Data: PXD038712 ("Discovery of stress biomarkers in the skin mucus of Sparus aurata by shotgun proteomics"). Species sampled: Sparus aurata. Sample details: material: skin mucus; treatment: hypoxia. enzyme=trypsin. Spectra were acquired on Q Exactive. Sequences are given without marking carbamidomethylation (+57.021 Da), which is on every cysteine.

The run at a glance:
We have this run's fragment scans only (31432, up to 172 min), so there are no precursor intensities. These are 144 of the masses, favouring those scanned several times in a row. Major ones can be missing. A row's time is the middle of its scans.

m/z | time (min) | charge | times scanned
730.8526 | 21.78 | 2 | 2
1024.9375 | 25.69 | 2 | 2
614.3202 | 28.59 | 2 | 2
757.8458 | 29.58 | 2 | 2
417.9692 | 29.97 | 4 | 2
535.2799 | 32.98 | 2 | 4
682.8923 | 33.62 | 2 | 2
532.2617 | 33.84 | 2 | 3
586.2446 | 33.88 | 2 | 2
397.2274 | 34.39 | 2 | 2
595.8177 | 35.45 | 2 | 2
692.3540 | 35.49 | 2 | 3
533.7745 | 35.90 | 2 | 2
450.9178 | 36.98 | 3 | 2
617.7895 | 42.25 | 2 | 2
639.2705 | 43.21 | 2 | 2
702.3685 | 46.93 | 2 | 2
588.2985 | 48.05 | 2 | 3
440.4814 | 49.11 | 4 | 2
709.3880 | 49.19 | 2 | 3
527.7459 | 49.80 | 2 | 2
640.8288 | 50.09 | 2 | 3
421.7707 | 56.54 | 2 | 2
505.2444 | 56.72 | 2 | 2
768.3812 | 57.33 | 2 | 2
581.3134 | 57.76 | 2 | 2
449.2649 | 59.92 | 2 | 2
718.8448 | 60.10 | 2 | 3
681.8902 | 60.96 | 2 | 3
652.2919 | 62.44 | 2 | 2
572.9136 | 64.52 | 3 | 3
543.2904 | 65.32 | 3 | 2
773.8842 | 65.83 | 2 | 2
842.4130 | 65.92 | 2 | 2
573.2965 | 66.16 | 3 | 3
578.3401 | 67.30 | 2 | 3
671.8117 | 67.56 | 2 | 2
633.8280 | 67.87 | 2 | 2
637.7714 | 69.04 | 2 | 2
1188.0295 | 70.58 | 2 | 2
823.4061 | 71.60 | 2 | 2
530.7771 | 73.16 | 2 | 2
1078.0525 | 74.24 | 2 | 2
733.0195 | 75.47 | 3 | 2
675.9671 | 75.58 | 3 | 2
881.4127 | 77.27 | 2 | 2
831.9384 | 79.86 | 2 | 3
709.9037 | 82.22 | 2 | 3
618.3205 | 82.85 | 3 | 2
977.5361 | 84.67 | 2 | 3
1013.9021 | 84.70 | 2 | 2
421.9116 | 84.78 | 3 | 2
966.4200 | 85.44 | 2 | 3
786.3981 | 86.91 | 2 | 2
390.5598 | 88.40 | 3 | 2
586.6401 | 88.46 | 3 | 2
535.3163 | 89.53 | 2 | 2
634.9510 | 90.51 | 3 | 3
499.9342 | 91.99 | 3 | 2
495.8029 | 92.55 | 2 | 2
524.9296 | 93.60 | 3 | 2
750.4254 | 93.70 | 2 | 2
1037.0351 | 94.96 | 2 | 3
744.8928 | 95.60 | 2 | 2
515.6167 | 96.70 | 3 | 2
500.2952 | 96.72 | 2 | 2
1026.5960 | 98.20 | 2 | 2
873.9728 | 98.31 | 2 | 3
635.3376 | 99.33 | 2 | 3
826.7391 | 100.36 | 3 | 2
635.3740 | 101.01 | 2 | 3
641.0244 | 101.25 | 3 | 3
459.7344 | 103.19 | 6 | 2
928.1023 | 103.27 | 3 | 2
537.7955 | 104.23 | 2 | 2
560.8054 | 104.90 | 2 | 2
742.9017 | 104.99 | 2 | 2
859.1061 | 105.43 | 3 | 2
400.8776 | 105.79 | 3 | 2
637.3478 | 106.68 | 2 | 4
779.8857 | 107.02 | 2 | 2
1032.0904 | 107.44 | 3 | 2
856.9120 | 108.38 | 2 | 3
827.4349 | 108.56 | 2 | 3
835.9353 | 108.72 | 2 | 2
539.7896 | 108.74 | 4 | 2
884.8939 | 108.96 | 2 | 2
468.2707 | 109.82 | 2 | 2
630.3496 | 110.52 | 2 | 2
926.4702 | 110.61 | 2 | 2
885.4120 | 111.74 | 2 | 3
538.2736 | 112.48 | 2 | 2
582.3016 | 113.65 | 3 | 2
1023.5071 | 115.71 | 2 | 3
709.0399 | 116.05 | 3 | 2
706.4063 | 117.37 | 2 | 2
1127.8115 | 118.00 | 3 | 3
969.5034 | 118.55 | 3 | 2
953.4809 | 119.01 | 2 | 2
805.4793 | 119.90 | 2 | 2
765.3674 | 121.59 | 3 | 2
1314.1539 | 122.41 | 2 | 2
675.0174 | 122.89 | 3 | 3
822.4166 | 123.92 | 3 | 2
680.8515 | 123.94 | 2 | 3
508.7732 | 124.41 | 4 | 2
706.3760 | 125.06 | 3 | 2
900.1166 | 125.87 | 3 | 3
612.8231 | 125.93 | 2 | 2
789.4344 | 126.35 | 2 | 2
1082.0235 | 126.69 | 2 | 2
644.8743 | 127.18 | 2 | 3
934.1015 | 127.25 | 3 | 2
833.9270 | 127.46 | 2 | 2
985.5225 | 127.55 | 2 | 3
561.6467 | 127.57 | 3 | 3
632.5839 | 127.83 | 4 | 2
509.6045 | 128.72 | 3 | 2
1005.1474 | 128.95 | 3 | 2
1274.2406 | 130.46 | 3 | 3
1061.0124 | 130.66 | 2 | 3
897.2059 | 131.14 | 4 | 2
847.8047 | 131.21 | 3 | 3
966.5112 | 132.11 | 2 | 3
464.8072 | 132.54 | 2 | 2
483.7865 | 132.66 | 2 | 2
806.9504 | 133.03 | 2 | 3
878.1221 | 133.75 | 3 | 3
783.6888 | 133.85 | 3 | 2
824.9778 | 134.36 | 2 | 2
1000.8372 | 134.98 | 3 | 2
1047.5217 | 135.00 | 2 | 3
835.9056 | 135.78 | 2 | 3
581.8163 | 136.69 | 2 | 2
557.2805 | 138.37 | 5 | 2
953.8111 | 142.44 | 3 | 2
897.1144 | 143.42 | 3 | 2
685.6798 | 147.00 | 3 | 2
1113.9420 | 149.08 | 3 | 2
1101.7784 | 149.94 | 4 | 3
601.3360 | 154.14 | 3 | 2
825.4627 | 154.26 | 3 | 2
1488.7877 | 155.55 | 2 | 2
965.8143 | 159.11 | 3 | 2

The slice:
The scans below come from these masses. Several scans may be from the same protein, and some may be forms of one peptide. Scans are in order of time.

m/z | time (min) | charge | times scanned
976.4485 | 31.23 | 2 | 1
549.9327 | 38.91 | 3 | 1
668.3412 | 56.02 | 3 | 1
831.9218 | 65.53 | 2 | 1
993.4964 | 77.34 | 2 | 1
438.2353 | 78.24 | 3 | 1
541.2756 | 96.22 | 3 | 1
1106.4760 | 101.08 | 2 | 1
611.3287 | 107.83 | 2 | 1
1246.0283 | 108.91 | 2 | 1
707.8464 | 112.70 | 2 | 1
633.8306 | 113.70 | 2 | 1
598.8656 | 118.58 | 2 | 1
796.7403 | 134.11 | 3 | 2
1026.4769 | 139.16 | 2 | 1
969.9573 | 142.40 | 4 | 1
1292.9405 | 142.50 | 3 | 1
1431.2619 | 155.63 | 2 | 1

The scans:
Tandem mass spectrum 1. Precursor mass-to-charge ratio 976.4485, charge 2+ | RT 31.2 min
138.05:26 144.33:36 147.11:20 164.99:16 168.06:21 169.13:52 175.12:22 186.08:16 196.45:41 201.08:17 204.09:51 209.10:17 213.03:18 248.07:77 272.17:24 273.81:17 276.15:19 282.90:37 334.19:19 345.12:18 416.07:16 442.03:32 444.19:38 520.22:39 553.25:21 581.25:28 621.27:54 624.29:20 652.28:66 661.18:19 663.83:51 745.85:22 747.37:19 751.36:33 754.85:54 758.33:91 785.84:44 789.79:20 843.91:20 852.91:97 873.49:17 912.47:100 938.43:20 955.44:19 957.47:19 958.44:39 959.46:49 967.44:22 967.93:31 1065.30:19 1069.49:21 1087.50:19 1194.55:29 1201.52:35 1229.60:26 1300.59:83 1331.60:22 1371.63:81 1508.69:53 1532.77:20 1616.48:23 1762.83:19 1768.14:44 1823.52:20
Fragment matches:
147.11  y1 +K
276.15  y2 +E
520.22  y4 +DE
621.27  y5 +T
758.33  y6 +H
958.44  y8 +TV
1201.52  y10 +DQ
1300.59  y11 +V
1371.63  y12 +A
1508.69  y13 +H
754.85  y13(2+)
852.91  y15(2+) +PV
248.07  b2 +SC
345.12  b3 +P
444.19  b4 +V
581.25  b5 +H
652.28  b6 +A
751.36  b7 +V
1194.55  b11
1331.60  b12 +H
745.85  y13-H2O(2+)
843.91  y15-H2O(2+)
553.25  a5
624.29  a6
967.44  p-H2O(2+)
967.93  p-NH3(2+)
209.10  HA internal
334.19  PVH internal
Best hit: SCPVHAVDQTVHTDEEK (prob. 99%)
Source protein: Enolase-phosphatase E1 (ENOPH1, A0A671WKJ3)

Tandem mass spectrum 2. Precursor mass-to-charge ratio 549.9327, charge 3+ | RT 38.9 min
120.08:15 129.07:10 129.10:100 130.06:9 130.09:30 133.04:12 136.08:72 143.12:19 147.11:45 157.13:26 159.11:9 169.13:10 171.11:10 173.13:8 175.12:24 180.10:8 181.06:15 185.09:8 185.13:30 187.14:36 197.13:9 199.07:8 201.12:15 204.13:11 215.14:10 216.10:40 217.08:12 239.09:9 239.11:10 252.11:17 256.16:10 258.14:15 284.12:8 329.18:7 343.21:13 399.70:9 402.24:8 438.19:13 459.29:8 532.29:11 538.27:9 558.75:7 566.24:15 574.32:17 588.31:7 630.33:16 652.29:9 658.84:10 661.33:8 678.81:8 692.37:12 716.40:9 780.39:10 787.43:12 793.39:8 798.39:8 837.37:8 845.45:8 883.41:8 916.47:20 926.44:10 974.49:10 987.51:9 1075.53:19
Fragment matches:
147.11  y1 +K
532.29  y4 +WAQ
661.33  y5 +E
798.39  y6 +H
399.70  y6(2+)
926.44  y8 +GA
678.81  y12(2+)
558.75  b10(2+)
129.10  y1-H2O
130.09  y1-NH3
258.14  y2-NH3
329.18  y3-NH3
136.08  immonium Y
Best hit: KYDSVEGAHEWAQK (prob. 90%)
Source protein: Deoxyribodipyrimidine photo-lyase (cpdp, A0A671ULS9)
Apparently also in the isolation window: NHWQCQYNNNIR (3+, m/z 549.58): y1 175.12, b2 252.11, y3 402.24, b3 438.19, b4 566.24, y5 630.33, y6 793.39

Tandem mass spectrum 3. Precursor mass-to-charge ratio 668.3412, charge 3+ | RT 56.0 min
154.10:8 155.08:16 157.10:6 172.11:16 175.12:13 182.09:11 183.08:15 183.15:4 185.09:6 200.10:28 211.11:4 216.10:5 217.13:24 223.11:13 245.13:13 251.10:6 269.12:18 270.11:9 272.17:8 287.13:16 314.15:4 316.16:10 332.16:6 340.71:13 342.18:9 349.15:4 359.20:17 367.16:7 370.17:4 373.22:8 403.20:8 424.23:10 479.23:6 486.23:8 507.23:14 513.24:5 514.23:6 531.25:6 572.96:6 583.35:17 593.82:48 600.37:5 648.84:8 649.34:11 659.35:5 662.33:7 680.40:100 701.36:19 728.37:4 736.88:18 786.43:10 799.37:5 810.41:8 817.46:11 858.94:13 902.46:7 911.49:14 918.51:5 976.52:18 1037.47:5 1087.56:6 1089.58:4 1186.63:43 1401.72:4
Fragment matches:
175.12  y1 +R
272.17  y2 +P
373.22  y3 +T
583.35  y5 +PI
680.40  y6 +P
340.71  y6(2+)
817.46  y7 +H
918.51  y8 +T
1089.58  y10 +GN
1186.63  y11 +P
593.82  y11(2+)
1401.72  y13 +SQ
701.36  y13(2+)
736.88  y14(2+) +A
810.41  y15(2+) +F
858.94  y16(2+) +P
572.96  y16(3+)
902.46  y17(2+) +S
200.10  b2 +QA
287.13  b3 +S
531.25  b5 +PF
648.84  y12-H2O(2+)
649.34  y12-NH3(2+)
728.37  y14-NH3(2+)
182.09  b2-H2O
183.08  b2-NH3
269.12  b3-H2O
270.11  b3-NH3
367.16  b4-NH3
513.24  b5-H2O
514.23  b5-NH3
799.37  b8-H2O
172.11  a2
662.33  p-H2O(3+)
155.08  PG internal
157.10  SP-CO internal
185.09  SP internal
216.10  SQ internal
217.13  PF-CO internal
245.13  PF internal
314.15  SPF-H2O internal
316.16  PFA internal
332.16  SPF internal
370.17  SQPG internal
403.20  ASPF internal
507.23  PGNTH internal
Best hit: QASPFASQPGNTHPPITPR (prob. 99%)
Source protein: Rho GTPase-activating protein 17 (arhgap17b, A0A671YHQ2)

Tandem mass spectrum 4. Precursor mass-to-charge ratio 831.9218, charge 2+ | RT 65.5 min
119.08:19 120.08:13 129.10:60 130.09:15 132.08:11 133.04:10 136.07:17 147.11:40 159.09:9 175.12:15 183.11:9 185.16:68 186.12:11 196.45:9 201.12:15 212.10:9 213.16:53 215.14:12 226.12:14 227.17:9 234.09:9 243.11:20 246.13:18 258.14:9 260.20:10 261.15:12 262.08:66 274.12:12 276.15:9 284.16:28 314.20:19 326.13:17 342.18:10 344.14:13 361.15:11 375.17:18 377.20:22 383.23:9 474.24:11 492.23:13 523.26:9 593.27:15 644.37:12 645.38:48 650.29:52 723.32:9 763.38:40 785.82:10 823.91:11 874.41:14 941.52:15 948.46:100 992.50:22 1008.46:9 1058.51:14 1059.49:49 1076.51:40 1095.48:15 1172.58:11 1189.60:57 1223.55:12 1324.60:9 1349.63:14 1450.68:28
Fragment matches:
147.11  y1 +K
276.15  y2 +E
377.20  y3 +T
492.23  y4 +D
593.27  y5 +T
650.29  y6 +G
763.38  y7 +L
948.46  y9 +GQ
1076.51  y10 +Q
1189.60  y11 +L
1349.63  y12 +C
1450.68  y13 +T
213.16  b2 +LV
314.20  b3 +T
474.24  b4 +C
129.10  y1-H2O
130.09  y1-NH3
258.14  y2-H2O
874.41  y8-NH3
1058.51  y10-H2O
1059.49  y10-NH3
1172.58  y11-NH3
185.16  a2
183.11  VT-H2O internal
201.12  VT internal
234.09  TC-CO internal
246.13  CL-CO internal
262.08  TC internal
274.12  CL internal
361.15  VTC internal
375.17  TCL internal
133.04  immonium C(cam)
Best hit: LVTCLQGQLGTDTEK (prob. 99%)
Source protein: Rho GTPase-activating protein 17 (arhgap17b, A0A671YHQ2)

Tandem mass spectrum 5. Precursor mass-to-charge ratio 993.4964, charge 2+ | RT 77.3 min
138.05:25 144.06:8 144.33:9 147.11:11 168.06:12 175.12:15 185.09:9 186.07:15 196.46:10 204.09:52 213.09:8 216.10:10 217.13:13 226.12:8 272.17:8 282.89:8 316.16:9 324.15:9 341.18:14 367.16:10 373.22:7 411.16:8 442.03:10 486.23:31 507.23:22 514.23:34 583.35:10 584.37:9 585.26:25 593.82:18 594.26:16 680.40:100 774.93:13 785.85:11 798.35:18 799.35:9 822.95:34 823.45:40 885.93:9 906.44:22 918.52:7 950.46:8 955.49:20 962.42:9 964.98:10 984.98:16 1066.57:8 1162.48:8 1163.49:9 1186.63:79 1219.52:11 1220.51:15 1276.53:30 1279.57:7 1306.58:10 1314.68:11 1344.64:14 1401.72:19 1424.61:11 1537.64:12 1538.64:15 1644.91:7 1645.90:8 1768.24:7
Against scan 3, this peptide measures about 17.02 Da lighter. Shared peaks include that scan's y2, y3, y5, y6, y8, y11, y11(2+) and y13. Moved by the same mass: that scan's b5 to 514.23.
Fragment matches:
175.12  y1 +R
272.17  y2 +P
373.22  y3 +T
583.35  y5 +PI
680.40  y6 +P
918.52  y8 +TH
1186.63  y11 +PGN
593.82  y11(2+)
1314.68  y12 +Q
1401.72  y13 +S
367.16  b4
514.23  b5 +F
585.26  b6 +A
1306.58  b13
906.44  b18(2+)
486.23  a5
984.98  p-NH3(2+)
316.16  PFA internal
507.23  PGNTH internal
Best hit: (pyro)-QASPFASQPGNTHPPITPR (prob. 99%)
Source protein: Rho GTPase-activating protein 17 (arhgap17b, A0A671YHQ2)

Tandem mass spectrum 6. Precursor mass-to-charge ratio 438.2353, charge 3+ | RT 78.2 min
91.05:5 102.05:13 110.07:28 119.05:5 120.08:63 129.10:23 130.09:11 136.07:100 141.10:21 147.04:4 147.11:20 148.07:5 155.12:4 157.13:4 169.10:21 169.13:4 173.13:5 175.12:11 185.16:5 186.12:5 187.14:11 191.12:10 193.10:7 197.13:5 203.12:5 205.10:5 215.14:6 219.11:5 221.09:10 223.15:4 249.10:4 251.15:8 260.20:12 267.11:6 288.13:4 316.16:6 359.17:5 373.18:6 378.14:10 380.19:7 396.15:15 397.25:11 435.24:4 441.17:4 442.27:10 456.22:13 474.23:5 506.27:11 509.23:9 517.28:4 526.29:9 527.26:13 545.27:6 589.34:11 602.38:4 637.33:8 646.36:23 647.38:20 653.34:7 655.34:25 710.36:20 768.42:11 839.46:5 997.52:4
Fragment matches:
147.11  y1 +K
260.20  y2 +L
397.25  y3 +H
526.29  y4 +E
655.34  y5 +E
768.42  y6 +L
839.46  y7 +A
997.52  y9 +GT
169.10  b2 +PA
316.16  b3 +F
373.18  b4 +G
474.23  b5 +T
545.27  b6 +A
129.10  y1-H2O
130.09  y1-NH3
637.33  y5-H2O
456.22  b5-H2O
141.10  a2
517.28  a6
191.12  AF-CO internal
205.10  FG internal
219.11  AF internal
223.15  HL-CO internal
249.10  EH-H2O internal
251.15  HL internal
267.11  EH internal
378.14  EEH-H2O internal
380.19  EHL internal
396.15  EEH internal
509.23  LEEH internal
102.05  immonium E
110.07  immonium H
120.08  immonium F
Best hit: PAFGTALEEHLK (prob. 99%)
Source protein: Rho GTPase-activating protein 17 (arhgap17b, A0A671YHQ2)

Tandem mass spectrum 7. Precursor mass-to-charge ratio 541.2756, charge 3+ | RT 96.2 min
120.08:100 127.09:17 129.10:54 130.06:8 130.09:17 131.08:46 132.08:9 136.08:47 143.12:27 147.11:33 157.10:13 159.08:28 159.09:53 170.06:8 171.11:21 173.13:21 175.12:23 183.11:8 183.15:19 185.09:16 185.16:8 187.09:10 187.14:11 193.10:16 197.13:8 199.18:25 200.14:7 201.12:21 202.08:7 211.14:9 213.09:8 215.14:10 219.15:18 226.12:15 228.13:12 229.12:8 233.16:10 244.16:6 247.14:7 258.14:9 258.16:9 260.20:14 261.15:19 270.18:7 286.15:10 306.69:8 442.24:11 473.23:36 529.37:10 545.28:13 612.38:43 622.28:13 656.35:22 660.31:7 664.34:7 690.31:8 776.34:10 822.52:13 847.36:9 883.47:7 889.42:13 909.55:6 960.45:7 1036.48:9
Fragment matches:
147.11  y1 +K
261.15  y2 +N
131.08  y2(2+)
473.23  y4 +PD
776.34  b6
889.42  b7 +L
1036.48  b8 +F
129.10  y1-H2O
130.09  y1-NH3
690.31  y11-NH3(2+)
120.08  immonium F
Best hit: KPNCFELFIPDNK (prob. 99%)
Source protein: Cytohesin 1a (CYTH1, A0A671YRR8)

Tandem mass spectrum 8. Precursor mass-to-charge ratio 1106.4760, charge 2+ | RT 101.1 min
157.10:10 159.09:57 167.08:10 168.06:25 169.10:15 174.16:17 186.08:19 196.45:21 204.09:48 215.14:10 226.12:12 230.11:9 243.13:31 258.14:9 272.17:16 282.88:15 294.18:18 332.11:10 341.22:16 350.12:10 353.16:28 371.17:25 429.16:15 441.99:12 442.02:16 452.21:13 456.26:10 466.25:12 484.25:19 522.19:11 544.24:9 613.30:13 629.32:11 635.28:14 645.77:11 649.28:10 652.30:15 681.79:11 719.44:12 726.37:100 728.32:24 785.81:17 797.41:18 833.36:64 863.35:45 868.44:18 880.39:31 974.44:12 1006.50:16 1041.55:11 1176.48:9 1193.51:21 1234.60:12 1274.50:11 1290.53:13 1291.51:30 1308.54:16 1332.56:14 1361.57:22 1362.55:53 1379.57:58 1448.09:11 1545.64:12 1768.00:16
Fragment matches:
350.12  y3 +EDS
649.28  y5 +WL
833.36  y7 +PS
1332.56  y12
652.30  b6
880.39  b8 +NN
1193.51  b11 +PSE
1308.54  b12 +D
1379.57  b13 +A
332.11  y3-H2O
522.19  b5-NH3
635.28  b6-NH3
863.35  b8-NH3
1176.48  b11-NH3
1290.53  b12-H2O
1291.51  b12-NH3
645.77  b12-H2O(2+)
1361.57  b13-H2O
1362.55  b13-NH3
1545.64  b15-H2O
169.10  AP internal
215.14  LE-CO internal
243.13  LE internal
353.16  PSW-H2O internal
371.17  PSW internal
429.16  PSED internal
484.25  PSWL internal
544.24  WLED internal
613.30  PSWLE internal
728.32  PSWLED internal
159.09  immonium W
Best hit: QASDHLNNPSEDAPSWLEDS (prob. 90%)
Source protein: AH domain-containing protein (LOC115590491, A0A671TR84)

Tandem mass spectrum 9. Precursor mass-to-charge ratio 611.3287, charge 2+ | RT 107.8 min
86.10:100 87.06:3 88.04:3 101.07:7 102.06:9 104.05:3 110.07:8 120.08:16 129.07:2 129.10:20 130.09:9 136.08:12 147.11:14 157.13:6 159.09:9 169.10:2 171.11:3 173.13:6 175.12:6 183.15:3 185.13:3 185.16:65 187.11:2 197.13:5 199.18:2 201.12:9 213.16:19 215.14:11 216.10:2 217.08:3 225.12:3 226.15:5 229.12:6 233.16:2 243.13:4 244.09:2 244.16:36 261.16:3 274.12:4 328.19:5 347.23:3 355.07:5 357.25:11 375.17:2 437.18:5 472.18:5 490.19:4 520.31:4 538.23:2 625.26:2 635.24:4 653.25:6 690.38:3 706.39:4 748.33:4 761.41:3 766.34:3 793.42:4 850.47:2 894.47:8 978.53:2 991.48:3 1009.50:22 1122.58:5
Fragment matches:
147.11  y1 +K
244.16  y2 +P
357.25  y3 +L
520.31  y4 +Y
706.39  y5 +W
793.42  y6 +S
894.47  y7 +T
1009.50  y8 +D
1122.58  y9 +L
213.16  b2 +VL
328.19  b3 +D
129.10  y1-H2O
130.09  y1-NH3
226.15  y2-H2O
991.48  y8-H2O
185.16  a2
201.12  LD-CO internal
217.08  DT internal
229.12  LD internal
274.12  SW internal
375.17  TSW internal
437.18  SWY internal
490.19  DTSW internal
538.23  TSWY internal
86.10  immonium L/I
88.04  immonium D
136.08  immonium Y
159.09  immonium W
Best hit: VLDTSWYLPK (prob. 99%)
Source protein: Sulfurtransferase (TST, A0A671WJ80)

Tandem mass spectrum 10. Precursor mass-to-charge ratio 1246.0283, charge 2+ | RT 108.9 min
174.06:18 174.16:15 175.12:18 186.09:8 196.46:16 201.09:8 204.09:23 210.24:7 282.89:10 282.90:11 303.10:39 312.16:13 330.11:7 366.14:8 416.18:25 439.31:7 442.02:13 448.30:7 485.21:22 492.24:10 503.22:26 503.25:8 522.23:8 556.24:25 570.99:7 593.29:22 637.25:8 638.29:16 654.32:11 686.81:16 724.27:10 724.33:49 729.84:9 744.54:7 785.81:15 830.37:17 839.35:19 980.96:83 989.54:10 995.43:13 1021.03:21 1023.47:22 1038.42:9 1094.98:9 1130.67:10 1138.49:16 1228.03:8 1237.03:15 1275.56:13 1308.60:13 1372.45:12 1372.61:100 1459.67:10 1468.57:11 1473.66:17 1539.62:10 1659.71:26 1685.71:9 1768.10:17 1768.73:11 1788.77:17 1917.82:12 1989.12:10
Fragment matches:
175.12  y1 +R
492.24  y4 +TSE
593.29  y5 +T
724.33  y6 +M
839.35  y7 +D
1023.47  y9 +AI
1138.49  y10 +D
1275.56  y11 +H
638.29  y11(2+)
1372.61  y12 +P
686.81  y12(2+)
1473.66  y13 +T
1659.71  y15 +GE
830.37  y15(2+)
1788.77  y16 +E
1917.82  y17 +E
1094.98  y20(2+) +LSA
174.06  b1 +(ac)-M
303.10  b2 +E
416.18  b3 +L
503.22  b4 +S
1468.57  b13
1539.62  b14 +A
485.21  b4-H2O
556.24  b5-H2O
1237.03  p-H2O(2+)
201.09  AE internal
Best hit: (ac)-MELSAEEGETPHDAIDMTTSER (prob. 99%)
Source protein: Symplekin scaffold protein (SYMPK, A0A671V4Z1)

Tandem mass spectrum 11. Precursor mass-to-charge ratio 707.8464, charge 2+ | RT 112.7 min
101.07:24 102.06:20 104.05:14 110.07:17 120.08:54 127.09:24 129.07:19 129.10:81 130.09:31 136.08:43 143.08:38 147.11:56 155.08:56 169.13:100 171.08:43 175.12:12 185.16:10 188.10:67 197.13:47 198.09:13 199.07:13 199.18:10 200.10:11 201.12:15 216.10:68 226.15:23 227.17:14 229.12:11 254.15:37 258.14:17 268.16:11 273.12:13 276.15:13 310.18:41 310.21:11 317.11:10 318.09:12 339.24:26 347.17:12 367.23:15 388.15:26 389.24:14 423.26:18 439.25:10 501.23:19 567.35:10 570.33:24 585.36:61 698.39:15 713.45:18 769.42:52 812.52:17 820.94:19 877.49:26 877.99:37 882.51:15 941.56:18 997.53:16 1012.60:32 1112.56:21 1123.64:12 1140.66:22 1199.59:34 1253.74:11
Fragment matches:
147.11  y1 +K
310.18  y2 +Y
423.26  y3 +L
570.33  y4 +F
698.39  y5 +Q
769.42  y6 +A
882.51  y7 +I
997.53  y8 +D
1112.56  y9 +D
1199.59  y10 +S
216.10  b2 +NT
129.10  y1-H2O
130.09  y1-NH3
198.09  b2-H2O
199.07  b2-NH3
188.10  a2
318.09  SDD internal
347.17  AQF internal
101.07  immonium Q
120.08  immonium F
136.08  immonium Y
Best hit: NTSDDIAQFLYK (prob. 99%)
Source protein: Cytohesin 1a (CYTH1, A0A671YRR8)
Apparently also in the isolation window: IGPVLDSNALQAEVKPVLEK (3+, m/z 707.40): b3 268.16, y2 276.15, b4 367.23, y3 389.24, y5 585.36, y6 713.45, y7 812.52, y8 941.56, y9 1012.60, y10 1140.66, y11 1253.74

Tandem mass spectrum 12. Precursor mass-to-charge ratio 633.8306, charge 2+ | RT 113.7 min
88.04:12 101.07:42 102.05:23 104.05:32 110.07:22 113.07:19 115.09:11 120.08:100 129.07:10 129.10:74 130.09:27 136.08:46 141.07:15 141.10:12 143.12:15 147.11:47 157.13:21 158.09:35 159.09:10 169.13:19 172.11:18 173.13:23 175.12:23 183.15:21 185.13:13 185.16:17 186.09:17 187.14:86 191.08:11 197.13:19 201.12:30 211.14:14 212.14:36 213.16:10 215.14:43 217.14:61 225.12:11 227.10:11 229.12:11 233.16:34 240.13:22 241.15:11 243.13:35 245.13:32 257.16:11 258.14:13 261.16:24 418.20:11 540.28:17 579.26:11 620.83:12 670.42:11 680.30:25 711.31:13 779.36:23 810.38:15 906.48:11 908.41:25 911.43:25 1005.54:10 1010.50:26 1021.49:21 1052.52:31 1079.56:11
Fragment matches:
147.11  y1 +K
1052.52  y10
215.14  b2 +TL
129.10  y1-H2O
130.09  y1-NH3
197.13  b2-H2O
187.14  a2
88.04  immonium D
120.08  immonium F
Best hit: TLGDAFSDLSLK (prob. 60%)
Source protein: AH domain-containing protein (LOC115590491, A0A671TR84), if the peptide is right

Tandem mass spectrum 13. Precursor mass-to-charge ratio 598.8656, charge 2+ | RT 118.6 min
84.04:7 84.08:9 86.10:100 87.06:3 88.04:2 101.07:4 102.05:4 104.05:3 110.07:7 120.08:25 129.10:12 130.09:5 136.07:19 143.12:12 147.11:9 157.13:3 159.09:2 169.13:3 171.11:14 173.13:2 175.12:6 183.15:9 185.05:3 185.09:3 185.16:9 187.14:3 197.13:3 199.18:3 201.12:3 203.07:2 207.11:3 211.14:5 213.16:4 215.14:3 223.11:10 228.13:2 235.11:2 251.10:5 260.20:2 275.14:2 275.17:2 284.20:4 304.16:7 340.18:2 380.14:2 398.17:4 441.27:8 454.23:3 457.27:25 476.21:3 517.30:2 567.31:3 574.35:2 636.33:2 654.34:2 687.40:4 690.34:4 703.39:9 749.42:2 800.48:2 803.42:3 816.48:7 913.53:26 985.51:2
Fragment matches:
147.11  y1 +K
260.20  y2 +I
574.35  y5 +NLS
703.39  y6 +E
816.48  y7 +L
913.53  y8 +P
457.27  y8(2+)
171.11  b2 +GI
284.20  b3 +I
129.10  y1-H2O
130.09  y1-NH3
143.12  a2
173.13  LS-CO internal
183.15  IP-CO internal
201.12  LS internal
211.14  IP internal
228.13  NL internal
340.18  PLE internal
454.23  PLEN internal
567.31  PLENL internal
654.34  PLENLS internal
84.04  immonium E-H2O
84.08  immonium K-NH3
86.10  immonium L/I
87.06  immonium N
102.05  immonium E
Best hit: GIIPLENLSIK (prob. 99%)
Source protein: Cytohesin 1a (CYTH1, A0A671YRR8)

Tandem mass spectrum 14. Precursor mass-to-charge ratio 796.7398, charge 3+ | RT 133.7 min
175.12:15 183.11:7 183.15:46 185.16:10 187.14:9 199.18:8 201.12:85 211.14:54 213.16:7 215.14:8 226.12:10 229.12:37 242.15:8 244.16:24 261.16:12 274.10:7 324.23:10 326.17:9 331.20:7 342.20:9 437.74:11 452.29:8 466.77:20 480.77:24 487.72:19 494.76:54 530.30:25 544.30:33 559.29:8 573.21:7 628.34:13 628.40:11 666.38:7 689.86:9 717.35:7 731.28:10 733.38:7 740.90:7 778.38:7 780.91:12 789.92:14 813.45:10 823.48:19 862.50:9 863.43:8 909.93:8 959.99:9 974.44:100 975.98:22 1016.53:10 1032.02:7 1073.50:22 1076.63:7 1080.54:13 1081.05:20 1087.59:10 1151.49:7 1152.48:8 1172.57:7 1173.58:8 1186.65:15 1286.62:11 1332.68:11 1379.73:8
Fragment matches:
244.16  y2 +PK
331.20  y3 +S
717.35  y6 +WEA
974.44  y8 +PC
487.72  y8(2+)
1073.50  y9 +V
1172.57  y10 +V
1286.62  y11 +N
1032.02  y18(2+)
1080.54  y19(2+) +P
229.12  b2 +DI
326.17  b3 +P
909.93  y16-H2O(2+)
201.12  a2
324.23  IPL internal
452.29  PLIQ internal
573.21  PCWE internal
666.38  PLIQVD internal
731.28  PCWEAS internal
1081.05  y19(2+) 13C
1173.58  y10 13C
Best hit: DIPLIQVDAHNVVPCWEASPK (prob. 90%)
Source protein: Deoxyribodipyrimidine photo-lyase (cpdp, A0A671ULS9)

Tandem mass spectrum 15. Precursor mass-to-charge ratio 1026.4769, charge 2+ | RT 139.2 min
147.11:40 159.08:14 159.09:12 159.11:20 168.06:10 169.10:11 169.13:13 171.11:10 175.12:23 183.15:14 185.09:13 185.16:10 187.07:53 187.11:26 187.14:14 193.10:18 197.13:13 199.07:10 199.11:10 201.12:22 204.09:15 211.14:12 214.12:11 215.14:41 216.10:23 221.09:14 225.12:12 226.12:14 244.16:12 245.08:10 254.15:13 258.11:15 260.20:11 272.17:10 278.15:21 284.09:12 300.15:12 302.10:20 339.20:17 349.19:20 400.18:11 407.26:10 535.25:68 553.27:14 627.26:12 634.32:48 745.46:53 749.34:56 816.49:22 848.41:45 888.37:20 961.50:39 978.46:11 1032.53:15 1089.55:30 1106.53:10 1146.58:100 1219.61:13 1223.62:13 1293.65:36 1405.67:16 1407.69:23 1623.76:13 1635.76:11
Fragment matches:
147.11  y1 +K
278.15  y2 +M
349.19  y3 +A
535.25  y5 +GE
634.32  y6 +V
749.34  y7 +D
848.41  y8 +V
961.50  y9 +L
1032.53  y10 +A
1089.55  y11 +G
1146.58  y12 +G
1293.65  y13 +F
1407.69  y14 +N
1623.76  y16 +DT
300.15  b3 +ELG
225.12  b2-H2O
627.26  b6-H2O
888.37  b8-H2O
215.14  a2
159.08  GE-CO internal
171.11  LG internal
187.07  GE internal
216.10  TN internal
245.08  ED internal
258.11  GEA internal
284.09  GED-H2O internal
302.10  GED internal
Best hit: ELGEDTNFGGALVDVGEAMK (prob. 90%)
Source protein: Endophilin-A2 (SH3GL1, A0A671USM1)

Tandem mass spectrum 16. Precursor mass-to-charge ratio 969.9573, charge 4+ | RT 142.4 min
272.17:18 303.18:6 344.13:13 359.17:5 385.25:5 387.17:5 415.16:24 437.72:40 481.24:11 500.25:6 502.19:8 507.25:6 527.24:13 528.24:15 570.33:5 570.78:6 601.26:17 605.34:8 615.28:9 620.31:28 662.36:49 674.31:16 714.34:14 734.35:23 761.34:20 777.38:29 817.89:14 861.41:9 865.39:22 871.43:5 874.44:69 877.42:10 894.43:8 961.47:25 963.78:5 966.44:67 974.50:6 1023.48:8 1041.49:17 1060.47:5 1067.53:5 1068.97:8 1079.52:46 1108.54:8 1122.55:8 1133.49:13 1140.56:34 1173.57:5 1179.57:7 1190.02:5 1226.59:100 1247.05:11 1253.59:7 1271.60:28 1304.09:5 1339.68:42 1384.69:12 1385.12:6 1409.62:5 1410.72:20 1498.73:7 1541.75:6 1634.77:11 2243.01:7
Fragment matches:
272.17  y2 +PR
385.25  y3 +I
605.34  y5 +GY
303.18  y5(2+)
662.36  y6 +G
777.38  y7 +D
874.44  y8 +P
437.72  y8(2+)
961.47  y9 +S
481.24  y9(2+)
1108.54  y10 +F
1179.57  y11 +A
1409.62  y13 +DD
1634.77  y15 +PK
817.89  y15(2+)
1068.97  y19(2+)
1133.49  y20(2+) +E
1190.02  y21(2+) +L
1247.05  y22(2+) +N
894.43  b8
1041.49  b9 +F
1140.56  b10 +V
570.78  b10(2+)
1271.60  b11 +M
1384.69  b12 +I
1498.73  b13 +N
2243.01  b19
1385.12  b24(2+)
1023.48  b9-H2O
1122.55  b10-H2O
1253.59  b11-H2O
359.17  MIN internal
527.24  PKDDA internal
674.31  PKDDAF internal
Best hit: EISELAHNFVMINLEDEEEPKDDAFSPDGGYIPR (prob. 99%)
Source protein: Thioredoxin domain-containing protein 12 (TXNDC12, A0A671VC81)

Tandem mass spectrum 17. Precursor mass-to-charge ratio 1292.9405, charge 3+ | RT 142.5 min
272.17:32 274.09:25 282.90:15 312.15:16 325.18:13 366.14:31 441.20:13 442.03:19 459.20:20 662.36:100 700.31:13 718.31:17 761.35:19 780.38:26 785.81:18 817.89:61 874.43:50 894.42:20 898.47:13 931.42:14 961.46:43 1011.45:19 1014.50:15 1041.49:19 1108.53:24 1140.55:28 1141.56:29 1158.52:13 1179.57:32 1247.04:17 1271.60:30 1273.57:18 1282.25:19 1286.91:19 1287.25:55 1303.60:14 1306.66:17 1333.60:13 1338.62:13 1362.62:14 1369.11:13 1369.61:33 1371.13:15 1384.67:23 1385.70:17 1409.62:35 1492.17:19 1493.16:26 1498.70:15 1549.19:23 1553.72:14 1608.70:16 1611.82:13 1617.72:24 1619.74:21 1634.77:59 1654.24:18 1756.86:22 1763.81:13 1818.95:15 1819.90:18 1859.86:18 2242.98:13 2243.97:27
The same neutral mass as scan 16, in a different charge state and at about the same time. Recurring here: that scan's y8, y9, y10, y11, y13, y15, y15(2+) and y22(2+).
Fragment matches:
272.17  y2 +PR
662.36  y6
874.43  y8 +PD
961.46  y9 +S
1108.53  y10 +F
1179.57  y11 +A
1409.62  y13 +DD
1634.77  y15 +PK
817.89  y15(2+)
1763.81  y16 +E
1011.45  y18(2+) +EE
1247.04  y22(2+)
1369.11  y24(2+) +MI
1492.17  y26(2+) +FV
1549.19  y27(2+) +N
1617.72  y28(2+) +H
459.20  b4
780.38  b7 +LAH
894.42  b8 +N
1041.49  b9 +F
1140.55  b10 +V
1271.60  b11 +M
1384.67  b12 +I
1611.82  b14 +NL
2242.98  b19
312.15  b3-H2O
441.20  b4-H2O
1493.16  b26-H2O(2+)
1286.91  p-H2O(3+)
1287.25  p-NH3(3+)
1141.56  b10 13C
1369.61  y24(2+) 13C
2243.97  b19 13C
Best hit: EISELAHNFVMINLEDEEEPKDDAFSPDGGYIPR (prob. 99%)
Source protein: Thioredoxin domain-containing protein 12 (TXNDC12, A0A671VC81)

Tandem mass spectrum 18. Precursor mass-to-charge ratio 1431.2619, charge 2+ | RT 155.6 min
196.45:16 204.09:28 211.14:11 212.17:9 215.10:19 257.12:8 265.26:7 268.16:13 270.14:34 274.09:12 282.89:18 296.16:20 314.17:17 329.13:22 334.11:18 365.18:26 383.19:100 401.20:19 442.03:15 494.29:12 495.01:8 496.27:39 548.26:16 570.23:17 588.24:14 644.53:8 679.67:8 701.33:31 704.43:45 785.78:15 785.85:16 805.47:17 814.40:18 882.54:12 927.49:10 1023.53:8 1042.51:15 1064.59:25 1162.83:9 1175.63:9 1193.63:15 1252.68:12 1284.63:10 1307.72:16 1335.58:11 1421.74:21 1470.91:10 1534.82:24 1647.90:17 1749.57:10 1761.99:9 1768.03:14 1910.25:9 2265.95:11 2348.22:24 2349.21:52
Fragment matches:
494.29  y4
704.43  y6 +PI
805.47  y7 +T
1064.59  y10 +GTT
1193.63  y11 +E
1421.74  y13 +DI
1534.82  y14 +L
1647.90  y15 +L
2348.22  y22
215.10  b2 +(ac)-AT
314.17  b3 +V
401.20  b4 +S
1175.63  y11-H2O
296.16  b3-H2O
383.19  b4-H2O
496.27  b5-H2O
211.14  IP internal
329.13  PAC internal
588.24  PACTSA internal
2349.21  y22 13C
Best hit: (ac)-ATVSIPACTSALLLDIEGTTTPITFVK (prob. 90%)
Source protein: Enolase-phosphatase E1 (ENOPH1, A0A671WKJ3)

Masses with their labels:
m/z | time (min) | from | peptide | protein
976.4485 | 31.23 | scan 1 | SCPVHAVDQTVHTDEEK | ENOPH1
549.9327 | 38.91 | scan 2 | KYDSVEGAHEWAQK | cpdp
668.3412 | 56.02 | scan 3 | QASPFASQPGNTHPPITPR | arhgap17b
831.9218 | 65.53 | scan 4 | LVTCLQGQLGTDTEK | arhgap17b
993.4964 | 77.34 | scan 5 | (pyro)-QASPFASQPGNTHPPITPR | arhgap17b
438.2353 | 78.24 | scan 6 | PAFGTALEEHLK | arhgap17b
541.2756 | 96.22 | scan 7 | KPNCFELFIPDNK | CYTH1
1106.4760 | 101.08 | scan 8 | QASDHLNNPSEDAPSWLEDS | AH domain-containing protein (A0A671TR84)
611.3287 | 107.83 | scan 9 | VLDTSWYLPK | TST
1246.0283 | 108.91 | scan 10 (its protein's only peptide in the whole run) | (ac)-MELSAEEGETPHDAIDMTTSER | SYMPK (rests on one peptide)
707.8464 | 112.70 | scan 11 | NTSDDIAQFLYK | CYTH1
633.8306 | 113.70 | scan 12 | TLGDAFSDLSLK (uncertain) | AH domain-containing protein (A0A671TR84), if the peptide is right
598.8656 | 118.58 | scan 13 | GIIPLENLSIK | CYTH1
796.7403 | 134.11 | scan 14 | DIPLIQVDAHNVVPCWEASPK | cpdp
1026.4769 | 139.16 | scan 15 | ELGEDTNFGGALVDVGEAMK | SH3GL1
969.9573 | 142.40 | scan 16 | EISELAHNFVMINLEDEEEPKDDAFSPDGGYIPR | TXNDC12
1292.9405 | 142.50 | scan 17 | EISELAHNFVMINLEDEEEPKDDAFSPDGGYIPR | TXNDC12
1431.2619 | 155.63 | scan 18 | (ac)-ATVSIPACTSALLLDIEGTTTPITFVK | ENOPH1

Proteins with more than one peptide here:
- Scans 1 and 18: 2 peptides of Enolase-phosphatase E1 (ENOPH1, A0A671WKJ3). These scans cover residues 2-28 and 72-88 of its 261 residues.
- Scans 2 and 14: 2 peptides of Deoxyribodipyrimidine photo-lyase (cpdp, A0A671ULS9). These scans cover residues 229-249 and 399-412 of its 547 residues.
- Scans 3, 4, 5 and 6: 3 peptides of Rho GTPase-activating protein 17 (arhgap17b, A0A671YHQ2). These scans cover residues 50-64, 246-257 and 634-652 of its 810 residues.
- Scans 7, 11 and 13: 3 peptides of Cytohesin 1a (CYTH1, A0A671YRR8). These scans cover residues 94-105, 304-314 and 320-332 of its 466 residues.